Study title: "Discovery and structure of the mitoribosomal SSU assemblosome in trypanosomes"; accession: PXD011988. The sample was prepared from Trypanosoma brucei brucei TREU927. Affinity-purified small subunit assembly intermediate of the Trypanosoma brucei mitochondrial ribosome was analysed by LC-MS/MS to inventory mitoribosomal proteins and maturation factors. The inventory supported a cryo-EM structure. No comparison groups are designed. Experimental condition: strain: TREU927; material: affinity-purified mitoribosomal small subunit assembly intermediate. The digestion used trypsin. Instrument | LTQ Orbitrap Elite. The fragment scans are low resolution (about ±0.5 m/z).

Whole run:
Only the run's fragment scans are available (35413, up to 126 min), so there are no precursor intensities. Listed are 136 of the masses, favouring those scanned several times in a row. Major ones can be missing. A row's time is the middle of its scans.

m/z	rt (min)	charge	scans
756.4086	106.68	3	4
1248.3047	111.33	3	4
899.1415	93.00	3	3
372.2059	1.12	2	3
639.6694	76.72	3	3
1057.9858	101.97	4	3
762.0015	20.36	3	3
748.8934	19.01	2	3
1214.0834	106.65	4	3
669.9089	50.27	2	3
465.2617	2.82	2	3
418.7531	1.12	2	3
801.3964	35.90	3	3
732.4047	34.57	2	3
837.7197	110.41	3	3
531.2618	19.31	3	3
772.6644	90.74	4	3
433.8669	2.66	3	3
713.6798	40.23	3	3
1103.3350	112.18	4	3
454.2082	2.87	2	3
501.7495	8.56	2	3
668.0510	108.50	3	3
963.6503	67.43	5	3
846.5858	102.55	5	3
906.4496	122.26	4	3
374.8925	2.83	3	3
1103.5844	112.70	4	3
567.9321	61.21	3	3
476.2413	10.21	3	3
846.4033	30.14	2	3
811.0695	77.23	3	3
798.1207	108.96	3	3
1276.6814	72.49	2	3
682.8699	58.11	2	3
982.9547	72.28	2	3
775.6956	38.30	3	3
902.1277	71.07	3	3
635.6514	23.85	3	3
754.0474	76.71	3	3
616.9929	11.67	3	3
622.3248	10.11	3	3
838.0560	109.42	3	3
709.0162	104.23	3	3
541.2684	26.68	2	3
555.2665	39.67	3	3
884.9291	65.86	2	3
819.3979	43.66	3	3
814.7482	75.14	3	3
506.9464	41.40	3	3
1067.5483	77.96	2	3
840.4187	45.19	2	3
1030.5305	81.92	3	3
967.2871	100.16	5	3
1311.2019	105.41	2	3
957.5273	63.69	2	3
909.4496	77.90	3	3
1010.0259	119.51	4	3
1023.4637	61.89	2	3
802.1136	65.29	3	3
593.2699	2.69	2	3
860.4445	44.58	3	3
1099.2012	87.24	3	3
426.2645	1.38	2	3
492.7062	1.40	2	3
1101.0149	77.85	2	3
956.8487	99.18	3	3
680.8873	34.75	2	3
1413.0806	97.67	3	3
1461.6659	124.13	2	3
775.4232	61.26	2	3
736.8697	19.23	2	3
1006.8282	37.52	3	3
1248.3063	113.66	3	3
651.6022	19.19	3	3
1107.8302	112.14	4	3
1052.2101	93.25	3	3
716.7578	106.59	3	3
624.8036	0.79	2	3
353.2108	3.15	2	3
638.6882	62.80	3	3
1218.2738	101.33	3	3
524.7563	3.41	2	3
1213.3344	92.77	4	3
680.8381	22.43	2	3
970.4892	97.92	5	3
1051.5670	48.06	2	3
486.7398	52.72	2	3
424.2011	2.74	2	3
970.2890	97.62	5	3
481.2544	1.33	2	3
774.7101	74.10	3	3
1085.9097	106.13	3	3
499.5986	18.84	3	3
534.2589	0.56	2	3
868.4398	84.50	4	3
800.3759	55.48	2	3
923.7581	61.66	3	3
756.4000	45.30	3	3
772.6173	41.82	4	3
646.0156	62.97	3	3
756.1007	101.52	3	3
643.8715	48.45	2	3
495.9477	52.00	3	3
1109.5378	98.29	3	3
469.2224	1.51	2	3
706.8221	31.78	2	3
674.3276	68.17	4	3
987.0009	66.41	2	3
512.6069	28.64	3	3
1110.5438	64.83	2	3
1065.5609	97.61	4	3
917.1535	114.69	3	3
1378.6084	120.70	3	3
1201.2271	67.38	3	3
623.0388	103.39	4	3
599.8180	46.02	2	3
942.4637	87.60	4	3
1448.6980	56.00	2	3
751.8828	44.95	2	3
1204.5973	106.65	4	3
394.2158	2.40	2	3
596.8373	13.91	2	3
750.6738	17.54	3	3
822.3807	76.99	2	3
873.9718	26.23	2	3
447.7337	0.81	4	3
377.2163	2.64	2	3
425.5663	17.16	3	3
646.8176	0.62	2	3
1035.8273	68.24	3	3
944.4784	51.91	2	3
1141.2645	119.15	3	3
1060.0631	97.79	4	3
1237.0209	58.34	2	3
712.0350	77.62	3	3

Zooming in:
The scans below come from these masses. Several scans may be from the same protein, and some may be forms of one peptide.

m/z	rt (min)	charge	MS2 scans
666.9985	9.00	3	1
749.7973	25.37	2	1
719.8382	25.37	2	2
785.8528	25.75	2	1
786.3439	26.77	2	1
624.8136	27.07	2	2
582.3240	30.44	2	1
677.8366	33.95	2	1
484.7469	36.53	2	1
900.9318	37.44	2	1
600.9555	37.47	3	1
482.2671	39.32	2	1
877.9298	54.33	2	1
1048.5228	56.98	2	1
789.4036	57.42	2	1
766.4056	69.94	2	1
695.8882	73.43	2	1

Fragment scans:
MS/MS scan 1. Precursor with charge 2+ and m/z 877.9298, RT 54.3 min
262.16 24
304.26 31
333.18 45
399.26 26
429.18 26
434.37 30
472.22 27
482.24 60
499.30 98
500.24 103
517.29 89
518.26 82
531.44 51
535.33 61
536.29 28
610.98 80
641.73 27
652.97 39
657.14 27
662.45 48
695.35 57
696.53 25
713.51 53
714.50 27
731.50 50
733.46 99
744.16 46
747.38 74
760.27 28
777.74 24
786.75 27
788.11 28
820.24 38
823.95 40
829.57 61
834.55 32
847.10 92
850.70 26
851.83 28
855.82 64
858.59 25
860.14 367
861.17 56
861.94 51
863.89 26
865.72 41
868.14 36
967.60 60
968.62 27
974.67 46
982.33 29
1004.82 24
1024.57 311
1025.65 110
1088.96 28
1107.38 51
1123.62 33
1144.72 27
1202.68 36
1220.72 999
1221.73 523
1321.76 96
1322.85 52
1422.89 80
ID: FNATTPVGSFAMNLER
Reliability: 0.99
From: Kinetoplast polyadenylation/uridylation factor 2 (Tb11.01.5980, Q381Z9)
Assigned peaks: 304.26 y(2); 531.44 y(4); 662.45 y(5); 733.46 y(6); 967.60 y(8); 1024.57 y(9); 1123.62 y(10); 1220.72 y(11); 610.98 y(11)++; 1321.76 y(12); 1422.89 y(13); 262.16 b(2); 333.18 b(3); 434.37 b(4); 535.33 b(5); 731.50 b(7); 399.26 y(3)-H2O; 1202.68 y(11)-H2O; 517.29 b(5)-H2O; 713.51 b(7)-H2O; 858.59 b(9)-NH3; 536.29 b(5) iso1; 968.62 y(8) iso1; 1025.65 y(9) iso1; 1221.73 y(11) iso1; 1322.85 y(12) iso1

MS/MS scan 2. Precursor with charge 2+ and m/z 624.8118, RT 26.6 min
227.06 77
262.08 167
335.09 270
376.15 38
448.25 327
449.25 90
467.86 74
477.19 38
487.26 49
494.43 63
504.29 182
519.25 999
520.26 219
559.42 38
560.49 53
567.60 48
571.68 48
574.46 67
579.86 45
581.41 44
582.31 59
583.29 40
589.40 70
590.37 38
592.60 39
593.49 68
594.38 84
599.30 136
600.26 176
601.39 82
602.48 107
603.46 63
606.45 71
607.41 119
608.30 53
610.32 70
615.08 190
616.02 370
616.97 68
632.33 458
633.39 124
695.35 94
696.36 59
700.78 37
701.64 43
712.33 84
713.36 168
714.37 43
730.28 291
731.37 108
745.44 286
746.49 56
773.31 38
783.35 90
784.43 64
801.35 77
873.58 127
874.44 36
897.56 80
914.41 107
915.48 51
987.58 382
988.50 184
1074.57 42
ID: TC(cam)NQLIALC(cam)R
Reliability: 0.99
From: Kinetoplast polyadenylation/uridylation factor 2 (Tb11.01.5980, Q381Z9)
Assigned peaks: 335.09 y(2); 448.25 y(3); 519.25 y(4); 632.33 y(5); 745.44 y(6); 873.58 y(7); 987.58 y(8); 494.43 y(8)++; 574.46 y(9)++; 262.08 b(2); 376.15 b(3); 504.29 b(4); 730.28 b(6); 801.35 b(7); 914.41 b(8); 1074.57 b(9); 487.26 b(4)-NH3; 599.30 b(5)-H2O; 600.26 b(5)-NH3; 712.33 b(6)-H2O; 713.36 b(6)-NH3; 783.35 b(7)-H2O; 616.02 parent-H2O++; 449.25 y(3) iso1; 520.26 y(4) iso1; 601.39 b(5)-NH3 iso1; 633.39 y(5) iso1; 714.37 b(6)-NH3 iso1; 731.37 b(6) iso1; 746.49 y(6) iso1; 874.44 y(7) iso1; 915.48 b(8) iso1; 988.50 y(8) iso1

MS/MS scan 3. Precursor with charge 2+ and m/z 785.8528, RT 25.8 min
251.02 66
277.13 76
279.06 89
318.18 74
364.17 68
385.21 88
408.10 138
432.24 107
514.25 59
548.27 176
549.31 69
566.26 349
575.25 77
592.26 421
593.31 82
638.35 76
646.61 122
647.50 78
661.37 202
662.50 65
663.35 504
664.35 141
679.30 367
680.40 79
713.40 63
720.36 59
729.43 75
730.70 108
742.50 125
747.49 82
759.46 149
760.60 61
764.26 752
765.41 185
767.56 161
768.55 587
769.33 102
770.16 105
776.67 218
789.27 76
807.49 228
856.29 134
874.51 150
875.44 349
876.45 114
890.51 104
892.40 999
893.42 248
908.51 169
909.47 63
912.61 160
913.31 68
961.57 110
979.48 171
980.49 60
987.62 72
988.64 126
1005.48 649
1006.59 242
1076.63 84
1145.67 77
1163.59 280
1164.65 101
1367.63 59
ID: MFESAIQTAC(cam)NNGK
Reliability: 0.99
From: Kinetoplast polyadenylation/uridylation factor 2 (Tb11.01.5980, Q381Z9)
Assigned peaks: 318.18 y(3); 432.24 y(4); 592.26 y(5); 663.35 y(6); 764.26 y(7); 892.40 y(8); 1005.48 y(9); 1076.63 y(10); 1163.59 y(11); 720.36 y(13)++; 279.06 b(2); 408.10 b(3); 566.26 b(5); 679.30 b(6); 807.49 b(7); 908.51 b(8); 979.48 b(9); 1367.63 b(12); 575.25 y(5)-NH3; 987.62 y(9)-H2O; 1145.67 y(11)-H2O; 548.27 b(5)-H2O; 661.37 b(6)-H2O; 789.27 b(7)-H2O; 890.51 b(8)-H2O; 251.02 a(2); 776.67 parent-H2O++; 549.31 b(5)-H2O iso1; 593.31 y(5) iso1; 662.50 b(6)-H2O iso1; 664.35 y(6) iso1; 680.40 b(6) iso1; 765.41 y(7) iso1; 893.42 y(8) iso1; 909.47 b(8) iso1; 980.49 b(9) iso1; 1006.59 y(9) iso1; 1164.65 y(11) iso1

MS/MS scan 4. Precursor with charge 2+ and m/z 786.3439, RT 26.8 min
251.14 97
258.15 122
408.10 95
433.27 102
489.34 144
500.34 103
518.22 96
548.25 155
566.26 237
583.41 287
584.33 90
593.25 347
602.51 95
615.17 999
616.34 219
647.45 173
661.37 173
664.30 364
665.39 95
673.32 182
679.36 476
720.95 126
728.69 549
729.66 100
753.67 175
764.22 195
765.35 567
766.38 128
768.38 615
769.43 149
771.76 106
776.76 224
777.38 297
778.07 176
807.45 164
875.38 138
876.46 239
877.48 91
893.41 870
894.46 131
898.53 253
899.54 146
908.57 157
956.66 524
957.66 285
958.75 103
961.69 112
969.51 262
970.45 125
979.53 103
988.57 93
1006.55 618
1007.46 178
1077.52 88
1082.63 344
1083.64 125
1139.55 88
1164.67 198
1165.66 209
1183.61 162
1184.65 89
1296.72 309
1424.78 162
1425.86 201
Relative to scan 3, this peptide measures about 0.98 Da heavier. Shared peaks include that scan's b(3), b(5), b(6), b(7), b(8) and b(9).
ID: MFESAIQTAC(cam)NN(deam)GK
Reliability: 0.75
Other contenders: MFESAIQTAC(cam)N(deam)NGK [0.20]
From: Kinetoplast polyadenylation/uridylation factor 2 (Tb11.01.5980, Q381Z9)
Assigned peaks for the first candidate: 433.27 y(4); 593.25 y(5); 664.30 y(6); 765.35 y(7); 893.41 y(8); 1006.55 y(9); 1077.52 y(10); 1164.67 y(11); 647.45 y(12)++; 720.95 y(13)++; 408.10 b(3); 566.26 b(5); 679.36 b(6); 807.45 b(7); 908.57 b(8); 979.53 b(9); 1139.55 b(10); 875.38 y(8)-H2O; 548.25 b(5)-H2O; 661.37 b(6)-H2O; 251.14 a(2); 777.38 parent-H2O++; 665.39 y(6) iso1; 766.38 y(7) iso1; 894.46 y(8) iso1; 1007.46 y(9) iso1

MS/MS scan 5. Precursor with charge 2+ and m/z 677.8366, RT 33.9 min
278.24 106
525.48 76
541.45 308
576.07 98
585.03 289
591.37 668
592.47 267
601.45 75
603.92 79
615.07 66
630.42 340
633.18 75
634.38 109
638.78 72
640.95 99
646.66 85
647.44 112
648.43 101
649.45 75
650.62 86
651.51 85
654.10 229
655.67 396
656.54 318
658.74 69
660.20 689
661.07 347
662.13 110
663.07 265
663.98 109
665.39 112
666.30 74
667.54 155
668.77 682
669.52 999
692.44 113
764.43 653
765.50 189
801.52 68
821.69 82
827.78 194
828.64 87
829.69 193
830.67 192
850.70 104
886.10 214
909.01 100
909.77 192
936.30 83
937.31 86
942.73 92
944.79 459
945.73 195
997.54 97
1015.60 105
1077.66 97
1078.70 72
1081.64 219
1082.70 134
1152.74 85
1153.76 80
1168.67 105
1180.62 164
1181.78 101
ID: no confident match

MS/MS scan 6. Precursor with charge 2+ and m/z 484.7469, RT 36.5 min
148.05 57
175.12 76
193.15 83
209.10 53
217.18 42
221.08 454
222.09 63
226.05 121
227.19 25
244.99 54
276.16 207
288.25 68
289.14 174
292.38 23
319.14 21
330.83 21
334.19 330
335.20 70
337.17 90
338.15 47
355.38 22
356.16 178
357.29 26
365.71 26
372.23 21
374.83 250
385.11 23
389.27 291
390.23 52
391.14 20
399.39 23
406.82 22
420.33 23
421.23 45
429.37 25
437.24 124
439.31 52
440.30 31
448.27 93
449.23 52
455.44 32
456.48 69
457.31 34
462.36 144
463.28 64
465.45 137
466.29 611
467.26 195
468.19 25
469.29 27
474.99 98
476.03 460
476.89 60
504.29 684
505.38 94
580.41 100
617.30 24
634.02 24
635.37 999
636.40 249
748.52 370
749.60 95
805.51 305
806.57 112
ID: YGLMDTLR
Reliability: 0.99
From: Kinetoplast polyadenylation/uridylation factor 2 (Tb11.01.5980, Q381Z9)
Assigned peaks: 175.12 y(1); 288.25 y(2); 389.27 y(3); 504.29 y(4); 635.37 y(5); 748.52 y(6); 374.83 y(6)++; 805.51 y(7); 221.08 b(2); 334.19 b(3); 580.41 b(5); 372.23 y(3)-NH3; 617.30 y(5)-H2O; 193.15 a(2); 437.24 a(4); 476.03 parent-H2O++; 390.23 y(3) iso1; 505.38 y(4) iso1; 636.40 y(5) iso1; 749.60 y(6) iso1; 806.57 y(7) iso1

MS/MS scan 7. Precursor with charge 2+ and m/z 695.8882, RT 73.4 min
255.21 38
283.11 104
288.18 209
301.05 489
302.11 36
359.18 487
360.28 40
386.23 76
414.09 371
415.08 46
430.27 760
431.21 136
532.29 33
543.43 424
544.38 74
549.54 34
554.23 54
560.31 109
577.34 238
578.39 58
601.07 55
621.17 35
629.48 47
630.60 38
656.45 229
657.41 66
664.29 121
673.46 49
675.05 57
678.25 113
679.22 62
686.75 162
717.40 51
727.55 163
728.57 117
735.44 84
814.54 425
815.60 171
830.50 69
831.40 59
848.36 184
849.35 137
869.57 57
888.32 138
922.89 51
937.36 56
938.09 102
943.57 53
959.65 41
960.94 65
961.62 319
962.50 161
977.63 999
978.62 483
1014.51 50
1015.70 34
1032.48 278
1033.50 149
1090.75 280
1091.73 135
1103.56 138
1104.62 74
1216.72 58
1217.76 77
ID: DGQIYSALIAALR
Reliability: 0.99
From: Kinetoplast polyadenylation/uridylation factor 2 (Tb11.01.5980, Q381Z9)
Assigned peaks: 288.18 y(2); 359.18 y(3); 430.27 y(4); 543.43 y(5); 656.45 y(6); 727.55 y(7); 814.54 y(8); 977.63 y(9); 1090.75 y(10); 301.05 b(3); 414.09 b(4); 577.34 b(5); 664.29 b(6); 735.44 b(7); 848.36 b(8); 961.62 b(9); 1032.48 b(10); 1103.56 b(11); 1216.72 b(12); 959.65 y(9)-H2O; 283.11 b(3)-H2O; 560.31 b(5)-NH3; 717.40 b(7)-H2O; 830.50 b(8)-H2O; 943.57 b(9)-H2O; 1014.51 b(10)-H2O; 386.23 a(4); 686.75 parent-H2O++; 360.28 y(3) iso1; 415.08 b(4) iso1; 431.21 y(4) iso1; 544.38 y(5) iso1; 578.39 b(5) iso1; 657.41 y(6) iso1; 815.60 y(8) iso1; 962.50 b(9) iso1; 978.62 y(9) iso1; 1015.70 b(10)-H2O iso1; 1033.50 b(10) iso1; 1091.73 y(10) iso1; 1104.62 b(11) iso1

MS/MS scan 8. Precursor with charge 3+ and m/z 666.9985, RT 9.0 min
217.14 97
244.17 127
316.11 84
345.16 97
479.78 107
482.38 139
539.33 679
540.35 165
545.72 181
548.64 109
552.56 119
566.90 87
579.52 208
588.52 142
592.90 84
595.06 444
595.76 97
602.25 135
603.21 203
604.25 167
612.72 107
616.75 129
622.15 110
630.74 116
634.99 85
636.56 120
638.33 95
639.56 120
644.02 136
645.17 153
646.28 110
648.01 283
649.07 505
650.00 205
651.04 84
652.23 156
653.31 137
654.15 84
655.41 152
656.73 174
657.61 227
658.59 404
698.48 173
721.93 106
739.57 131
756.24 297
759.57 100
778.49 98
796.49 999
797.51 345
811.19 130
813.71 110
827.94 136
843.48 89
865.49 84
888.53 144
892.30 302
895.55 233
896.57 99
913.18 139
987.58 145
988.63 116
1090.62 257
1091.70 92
ID: SEGSKDGKDEAVGSIGHGLR
Reliability: 0.99
From: Kinetoplast polyadenylation/uridylation factor 2 (Tb11.01.5980, Q381Z9)
Assigned peaks: 345.16 y(3); 482.38 y(4); 539.33 y(5); 739.57 y(7); 796.49 y(8); 895.55 y(9); 548.64 y(11)++; 698.48 y(14)++; 756.24 y(15)++; 892.30 y(18)++; 595.06 y(18)+++; 217.14 b(2); 602.25 b(12)++; 630.74 b(13)++; 759.57 b(16)++; 827.94 b(17)++; 913.18 b(19)++; 778.49 y(8)-H2O; 540.35 y(5) iso1; 797.51 y(8) iso1; 896.57 y(9) iso1

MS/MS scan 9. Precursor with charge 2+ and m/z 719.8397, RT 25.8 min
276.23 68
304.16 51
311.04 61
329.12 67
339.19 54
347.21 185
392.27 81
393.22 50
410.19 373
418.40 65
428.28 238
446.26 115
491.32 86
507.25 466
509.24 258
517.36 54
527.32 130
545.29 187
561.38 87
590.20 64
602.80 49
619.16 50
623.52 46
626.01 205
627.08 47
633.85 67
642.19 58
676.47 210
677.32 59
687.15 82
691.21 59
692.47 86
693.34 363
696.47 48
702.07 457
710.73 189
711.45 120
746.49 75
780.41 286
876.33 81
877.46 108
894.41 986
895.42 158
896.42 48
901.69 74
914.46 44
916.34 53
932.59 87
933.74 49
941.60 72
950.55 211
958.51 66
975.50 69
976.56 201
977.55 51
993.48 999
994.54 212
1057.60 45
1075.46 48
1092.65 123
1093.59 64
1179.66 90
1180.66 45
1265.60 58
ID: STASVVNSWC(cam)ATR
Reliability: 0.99
From: Kinetoplast polyadenylation/uridylation factor 2 (Tb11.01.5980, Q381Z9)
Assigned peaks: 276.23 y(2); 507.25 y(4); 693.34 y(5); 780.41 y(6); 894.41 y(7); 993.48 y(8); 1092.65 y(9); 1179.66 y(10); 626.01 y(11)++; 676.47 y(12)++; 446.26 b(5); 545.29 b(6); 746.49 b(8); 932.59 b(9); 876.33 y(7)-H2O; 877.46 y(7)-NH3; 975.50 y(8)-H2O; 976.56 y(8)-NH3; 329.12 b(4)-H2O; 428.28 b(5)-H2O; 527.32 b(6)-H2O; 914.46 b(9)-H2O; 418.40 a(5); 517.36 a(6); 347.21 b(4) or y(3); 710.73 parent-H2O++; 895.42 y(7) iso1; 933.74 b(9) iso1; 977.55 y(8)-NH3 iso1; 994.54 y(8) iso1; 1093.59 y(9) iso1; 1180.66 y(10) iso1

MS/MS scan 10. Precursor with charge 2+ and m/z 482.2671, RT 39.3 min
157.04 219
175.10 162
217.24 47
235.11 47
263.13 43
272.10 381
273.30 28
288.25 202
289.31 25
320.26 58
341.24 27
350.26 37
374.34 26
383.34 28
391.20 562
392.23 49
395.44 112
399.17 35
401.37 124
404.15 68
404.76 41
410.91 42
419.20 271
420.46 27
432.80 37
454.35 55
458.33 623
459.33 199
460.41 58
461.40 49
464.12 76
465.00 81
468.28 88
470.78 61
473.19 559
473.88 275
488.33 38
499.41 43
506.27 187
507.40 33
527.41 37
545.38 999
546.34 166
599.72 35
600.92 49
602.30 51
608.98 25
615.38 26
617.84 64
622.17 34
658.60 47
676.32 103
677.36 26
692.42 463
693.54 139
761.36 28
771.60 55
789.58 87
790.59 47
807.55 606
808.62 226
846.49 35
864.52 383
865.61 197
ID: VGDFSGLLR
Reliability: 0.99
From: Kinetoplast polyadenylation/uridylation factor 2 (Tb11.01.5980, Q381Z9)
Assigned peaks: 175.10 y(1); 288.25 y(2); 401.37 y(3); 458.33 y(4); 545.38 y(5); 692.42 y(6); 807.55 y(7); 864.52 y(8); 432.80 y(8)++; 157.04 b(2); 272.10 b(3); 419.20 b(4); 506.27 b(5); 676.32 b(7); 789.58 b(8); 383.34 y(3)-H2O; 527.41 y(5)-H2O; 395.44 y(7)-H2O++; 846.49 y(8)-H2O; 488.33 b(5)-H2O; 473.19 parent-H2O++; 459.33 y(4) iso1; 507.40 b(5) iso1; 546.34 y(5) iso1; 677.36 b(7) iso1; 693.54 y(6) iso1; 790.59 b(8) iso1; 808.62 y(7) iso1; 865.61 y(8) iso1

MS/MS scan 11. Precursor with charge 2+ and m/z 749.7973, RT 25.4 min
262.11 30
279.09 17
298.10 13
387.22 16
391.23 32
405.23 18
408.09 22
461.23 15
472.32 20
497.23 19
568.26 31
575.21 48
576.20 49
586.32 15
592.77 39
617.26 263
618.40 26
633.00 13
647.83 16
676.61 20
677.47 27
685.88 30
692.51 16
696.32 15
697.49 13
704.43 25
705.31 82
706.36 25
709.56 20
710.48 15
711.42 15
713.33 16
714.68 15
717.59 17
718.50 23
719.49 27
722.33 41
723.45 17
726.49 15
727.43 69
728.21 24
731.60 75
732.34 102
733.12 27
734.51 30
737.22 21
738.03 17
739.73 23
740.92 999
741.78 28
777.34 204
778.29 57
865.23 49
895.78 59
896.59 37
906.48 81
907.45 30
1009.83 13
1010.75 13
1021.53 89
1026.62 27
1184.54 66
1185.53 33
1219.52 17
ID: QWYDEC(cam)PEESR
Reliability: 0.99
From: Kinetoplast polyadenylation/uridylation factor 2 (Tb11.01.5980, Q381Z9)
Assigned peaks: 262.11 y(2); 391.23 y(3); 617.26 y(5); 777.34 y(6); 906.48 y(7); 1021.53 y(8); 1184.54 y(9); 592.77 y(9)++; 685.88 y(10)++; 722.33 b(5); 575.21 b(4)-H2O; 576.20 b(4)-NH3; 704.43 b(5)-H2O; 705.31 b(5)-NH3; 865.23 b(6)-NH3; 740.92 parent-H2O++; 618.40 y(5) iso1; 706.36 b(5)-NH3 iso1; 723.45 b(5) iso1; 778.29 y(6) iso1; 907.45 y(7) iso1; 1185.53 y(9) iso1

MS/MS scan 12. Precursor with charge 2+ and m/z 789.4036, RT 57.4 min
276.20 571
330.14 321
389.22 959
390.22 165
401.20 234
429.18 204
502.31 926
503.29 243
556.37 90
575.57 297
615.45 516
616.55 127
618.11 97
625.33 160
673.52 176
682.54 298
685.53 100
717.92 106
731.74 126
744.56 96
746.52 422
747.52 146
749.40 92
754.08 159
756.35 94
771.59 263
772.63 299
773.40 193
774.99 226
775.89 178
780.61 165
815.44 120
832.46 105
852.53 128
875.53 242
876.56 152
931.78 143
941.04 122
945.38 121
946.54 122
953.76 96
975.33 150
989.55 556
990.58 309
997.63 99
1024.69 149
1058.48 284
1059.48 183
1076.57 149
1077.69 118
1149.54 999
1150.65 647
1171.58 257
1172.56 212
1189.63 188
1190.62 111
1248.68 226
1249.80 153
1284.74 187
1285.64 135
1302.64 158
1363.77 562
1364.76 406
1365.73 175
ID: TIDVC(cam)NEMLLITR
Reliability: 0.99
From: Kinetoplast polyadenylation/uridylation factor 2 (Tb11.01.5980, Q381Z9)
Assigned peaks: 276.20 y(2); 389.22 y(3); 502.31 y(4); 615.45 y(5); 746.52 y(6); 875.53 y(7); 989.55 y(8); 1149.54 y(9); 575.57 y(9)++; 1248.68 y(10); 1363.77 y(11); 682.54 y(11)++; 330.14 b(3); 429.18 b(4); 832.46 b(7); 1076.57 b(9); 1189.63 b(10); 1302.64 b(11); 945.38 b(8)-H2O; 1058.48 b(9)-H2O; 1171.58 b(10)-H2O; 1284.74 b(11)-H2O; 401.20 a(4); 780.61 parent-H2O++; 390.22 y(3) iso1; 503.29 y(4) iso1; 616.55 y(5) iso1; 747.52 y(6) iso1; 876.56 y(7) iso1; 990.58 y(8) iso1; 1077.69 b(9) iso1; 1150.65 y(9) iso1; 1190.62 b(10) iso1; 1249.80 y(10) iso1; 1364.76 y(11) iso1

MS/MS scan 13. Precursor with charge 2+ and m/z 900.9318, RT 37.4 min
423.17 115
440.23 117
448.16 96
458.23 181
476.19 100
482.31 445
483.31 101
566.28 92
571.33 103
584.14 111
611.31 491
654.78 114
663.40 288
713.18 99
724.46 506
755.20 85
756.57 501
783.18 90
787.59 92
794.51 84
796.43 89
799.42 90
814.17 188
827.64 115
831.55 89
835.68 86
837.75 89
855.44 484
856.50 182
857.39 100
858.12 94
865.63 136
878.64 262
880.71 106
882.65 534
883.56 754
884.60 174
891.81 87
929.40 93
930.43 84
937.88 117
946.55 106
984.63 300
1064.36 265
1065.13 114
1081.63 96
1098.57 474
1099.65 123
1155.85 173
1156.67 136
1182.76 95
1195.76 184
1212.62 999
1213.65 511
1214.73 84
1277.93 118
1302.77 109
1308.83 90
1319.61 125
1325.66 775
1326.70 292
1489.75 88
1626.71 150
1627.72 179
ID: SSDSVINNEMLEGLHR
Reliability: 0.99
From: Kinetoplast polyadenylation/uridylation factor 2 (Tb11.01.5980, Q381Z9)
Assigned peaks: 482.31 y(4); 611.31 y(5); 724.46 y(6); 855.44 y(7); 984.63 y(8); 1098.57 y(9); 1212.62 y(10); 1325.66 y(11); 663.40 y(11)++; 756.57 y(13)++; 476.19 b(5); 946.55 b(9); 1319.61 b(12); 1489.75 b(14); 458.23 b(5)-H2O; 571.33 b(6)-H2O; 799.42 b(8)-H2O; 929.40 b(9)-NH3; 448.16 a(5); 814.17 y(14)++ or b(15)++; 1626.71 b(15) or y(14); 891.81 parent-H2O++; 483.31 y(4) iso1; 856.50 y(7) iso1; 1099.65 y(9) iso1; 1213.65 y(10) iso1; 1326.70 y(11) iso1

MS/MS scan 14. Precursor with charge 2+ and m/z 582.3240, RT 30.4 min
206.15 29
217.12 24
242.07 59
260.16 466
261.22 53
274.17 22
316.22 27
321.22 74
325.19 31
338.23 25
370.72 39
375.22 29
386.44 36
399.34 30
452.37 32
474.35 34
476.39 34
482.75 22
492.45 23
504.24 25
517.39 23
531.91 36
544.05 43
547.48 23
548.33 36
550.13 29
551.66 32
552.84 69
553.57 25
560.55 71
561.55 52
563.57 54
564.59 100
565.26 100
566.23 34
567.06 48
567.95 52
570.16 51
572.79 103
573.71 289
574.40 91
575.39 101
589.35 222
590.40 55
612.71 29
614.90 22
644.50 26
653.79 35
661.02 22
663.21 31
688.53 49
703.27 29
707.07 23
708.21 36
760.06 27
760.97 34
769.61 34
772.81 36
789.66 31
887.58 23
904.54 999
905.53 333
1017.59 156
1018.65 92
ID: RFGLDVTDIK
Reliability: 0.99
From: Kinetoplast polyadenylation/uridylation factor 2 (Tb11.01.5980, Q381Z9)
Assigned peaks: 260.16 y(2); 375.22 y(3); 476.39 y(4); 575.39 y(5); 474.35 b(4); 589.35 b(5); 688.53 b(6); 904.54 b(8); 1017.59 b(9); 590.40 b(5) iso1; 905.53 b(8) iso1; 1018.65 b(9) iso1

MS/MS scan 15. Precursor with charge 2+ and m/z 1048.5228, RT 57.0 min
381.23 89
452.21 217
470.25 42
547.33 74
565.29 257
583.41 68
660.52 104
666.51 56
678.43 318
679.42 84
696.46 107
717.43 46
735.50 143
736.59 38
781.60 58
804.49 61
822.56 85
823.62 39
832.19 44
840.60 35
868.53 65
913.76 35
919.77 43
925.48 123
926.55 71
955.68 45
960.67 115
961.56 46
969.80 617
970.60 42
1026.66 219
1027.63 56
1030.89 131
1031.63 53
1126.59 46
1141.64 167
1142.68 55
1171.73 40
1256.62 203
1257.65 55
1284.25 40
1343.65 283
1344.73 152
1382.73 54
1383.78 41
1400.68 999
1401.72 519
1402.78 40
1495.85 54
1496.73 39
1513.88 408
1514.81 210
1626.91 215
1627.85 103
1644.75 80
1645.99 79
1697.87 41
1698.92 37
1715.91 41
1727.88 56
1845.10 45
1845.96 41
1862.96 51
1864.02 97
ID: GTPLTILGSDDTGSDTIAFSK
Reliability: 0.99
From: Kinetoplast polyadenylation/uridylation factor 2 (Tb11.01.5980, Q381Z9)
Assigned peaks: 381.23 y(3); 666.51 y(6); 781.60 y(7); 868.53 y(8); 925.48 y(9); 1026.66 y(10); 1141.64 y(11); 1256.62 y(12); 1343.65 y(13); 1400.68 y(14); 1513.88 y(15); 1626.91 y(16); 1727.88 y(17); 969.80 y(19)++; 470.25 b(5); 583.41 b(6); 696.46 b(7); 840.60 b(9); 955.68 b(10); 1171.73 b(12); 1644.75 b(17); 1715.91 b(18); 1862.96 b(19); 547.33 y(5)-H2O; 1382.73 y(14)-H2O; 1495.85 y(15)-H2O; 960.67 y(19)-H2O++; 678.43 b(7)-H2O; 735.50 b(8)-H2O; 822.56 b(9)-H2O; 1697.87 b(18)-H2O; 452.21 y(4) or b(5)-H2O; 565.29 y(5) or b(6)-H2O; 679.42 b(7)-H2O iso1; 736.59 b(8)-H2O iso1; 823.62 b(9)-H2O iso1; 926.55 y(9) iso1; 1027.63 y(10) iso1; 1142.68 y(11) iso1; 1257.65 y(12) iso1; 1344.73 y(13) iso1; 1383.78 y(14)-H2O iso1; 1401.72 y(14) iso1; 1514.81 y(15) iso1; 1627.85 y(16) iso1; 1698.92 b(18)-H2O iso1

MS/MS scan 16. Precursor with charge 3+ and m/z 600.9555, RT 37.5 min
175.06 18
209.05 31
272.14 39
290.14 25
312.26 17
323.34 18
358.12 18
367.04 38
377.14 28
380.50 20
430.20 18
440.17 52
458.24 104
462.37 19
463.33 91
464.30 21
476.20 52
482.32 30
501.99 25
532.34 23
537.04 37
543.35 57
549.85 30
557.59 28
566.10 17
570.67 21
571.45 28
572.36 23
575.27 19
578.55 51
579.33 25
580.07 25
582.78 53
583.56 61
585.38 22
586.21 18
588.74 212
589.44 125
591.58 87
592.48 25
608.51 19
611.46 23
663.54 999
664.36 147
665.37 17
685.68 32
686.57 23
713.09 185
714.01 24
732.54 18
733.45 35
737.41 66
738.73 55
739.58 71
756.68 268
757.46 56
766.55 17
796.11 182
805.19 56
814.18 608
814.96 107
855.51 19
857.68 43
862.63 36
The same neutral mass as scan 13, in a different charge state and at about the same time. The peaks in common include scan 13's b(5), y(4), y(5), y(11)++ and y(13)++.
ID: SSDSVINNEMLEGLHR
Reliability: 0.99
From: Kinetoplast polyadenylation/uridylation factor 2 (Tb11.01.5980, Q381Z9)
Assigned peaks: 482.32 y(4); 611.46 y(5); 549.85 y(9)++; 663.54 y(11)++; 713.09 y(12)++; 756.68 y(13)++; 290.14 b(3); 377.14 b(4); 476.20 b(5); 589.44 b(6); 272.14 b(3)-H2O; 458.24 b(5)-H2O; 814.18 y(14)++ or b(15)++

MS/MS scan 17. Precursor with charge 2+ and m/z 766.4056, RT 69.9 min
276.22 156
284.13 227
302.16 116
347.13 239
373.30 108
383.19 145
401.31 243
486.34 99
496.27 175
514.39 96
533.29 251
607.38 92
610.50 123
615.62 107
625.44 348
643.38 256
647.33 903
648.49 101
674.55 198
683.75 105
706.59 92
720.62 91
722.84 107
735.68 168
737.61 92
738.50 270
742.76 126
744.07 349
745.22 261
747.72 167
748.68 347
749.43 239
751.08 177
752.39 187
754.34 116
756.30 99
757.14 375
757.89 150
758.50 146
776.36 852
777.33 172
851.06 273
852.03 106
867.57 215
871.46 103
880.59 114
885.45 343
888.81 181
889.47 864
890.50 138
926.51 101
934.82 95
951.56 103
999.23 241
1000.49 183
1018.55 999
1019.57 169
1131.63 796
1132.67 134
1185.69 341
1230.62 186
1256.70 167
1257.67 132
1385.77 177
ID: TSLVLELENWAEK
Reliability: 0.99
From: Kinetoplast polyadenylation/uridylation factor 2 (Tb11.01.5980, Q381Z9)
Assigned peaks: 276.22 y(2); 347.13 y(3); 533.29 y(4); 647.33 y(5); 776.36 y(6); 889.47 y(7); 1018.55 y(8); 1131.63 y(9); 1230.62 y(10); 302.16 b(3); 401.31 b(4); 514.39 b(5); 643.38 b(6); 885.45 b(8); 1185.69 b(10); 1256.70 b(11); 1385.77 b(12); 871.46 y(7)-H2O; 1000.49 y(8)-H2O; 284.13 b(3)-H2O; 383.19 b(4)-H2O; 496.27 b(5)-H2O; 625.44 b(6)-H2O; 738.50 b(7)-H2O; 867.57 b(8)-H2O; 373.30 a(4); 486.34 a(5); 757.14 parent-H2O++; 648.49 y(5) iso1; 777.33 y(6) iso1; 890.50 y(7) iso1; 1019.57 y(8) iso1; 1132.67 y(9) iso1; 1257.67 b(11) iso1

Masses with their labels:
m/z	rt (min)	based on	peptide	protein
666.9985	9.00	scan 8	SEGSKDGKDEAVGSIGHGLR	Kinetoplast polyadenylation/uridylation factor 2 (Q381Z9)
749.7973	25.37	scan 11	QWYDEC(cam)PEESR	Kinetoplast polyadenylation/uridylation factor 2 (Q381Z9)
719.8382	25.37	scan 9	STASVVNSWC(cam)ATR	Kinetoplast polyadenylation/uridylation factor 2 (Q381Z9)
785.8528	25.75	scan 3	MFESAIQTAC(cam)NNGK	Kinetoplast polyadenylation/uridylation factor 2 (Q381Z9)
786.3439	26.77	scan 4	MFESAIQTAC(cam)NN(deam)GK (site uncertain)	Kinetoplast polyadenylation/uridylation factor 2 (Q381Z9)
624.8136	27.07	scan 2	TC(cam)NQLIALC(cam)R	Kinetoplast polyadenylation/uridylation factor 2 (Q381Z9)
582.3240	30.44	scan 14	RFGLDVTDIK	Kinetoplast polyadenylation/uridylation factor 2 (Q381Z9)
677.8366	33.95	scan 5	unlabelled	-
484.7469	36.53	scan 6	YGLMDTLR	Kinetoplast polyadenylation/uridylation factor 2 (Q381Z9)
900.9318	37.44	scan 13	SSDSVINNEMLEGLHR	Kinetoplast polyadenylation/uridylation factor 2 (Q381Z9)
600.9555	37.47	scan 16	SSDSVINNEMLEGLHR	Kinetoplast polyadenylation/uridylation factor 2 (Q381Z9)
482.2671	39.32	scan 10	VGDFSGLLR	Kinetoplast polyadenylation/uridylation factor 2 (Q381Z9)
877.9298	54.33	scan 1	FNATTPVGSFAMNLER	Kinetoplast polyadenylation/uridylation factor 2 (Q381Z9)
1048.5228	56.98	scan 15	GTPLTILGSDDTGSDTIAFSK	Kinetoplast polyadenylation/uridylation factor 2 (Q381Z9)
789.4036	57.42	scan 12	TIDVC(cam)NEMLLITR	Kinetoplast polyadenylation/uridylation factor 2 (Q381Z9)
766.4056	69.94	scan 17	TSLVLELENWAEK	Kinetoplast polyadenylation/uridylation factor 2 (Q381Z9)
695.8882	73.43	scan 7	DGQIYSALIAALR	Kinetoplast polyadenylation/uridylation factor 2 (Q381Z9)

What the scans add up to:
- Scans 1, 2, 3, 4, 6, 7, 8, 9, 10, 11, 12, 13, 14, 15, 16 and 17: 14 peptides of Kinetoplast polyadenylation/uridylation factor 2 (Tb11.01.5980, Q381Z9). These scans cover residues 171-178, 192-205, 216-247, 296-305, 332-344, 368-396, 419-431, 467-490, 508-528 and 616-638 of its 643 residues.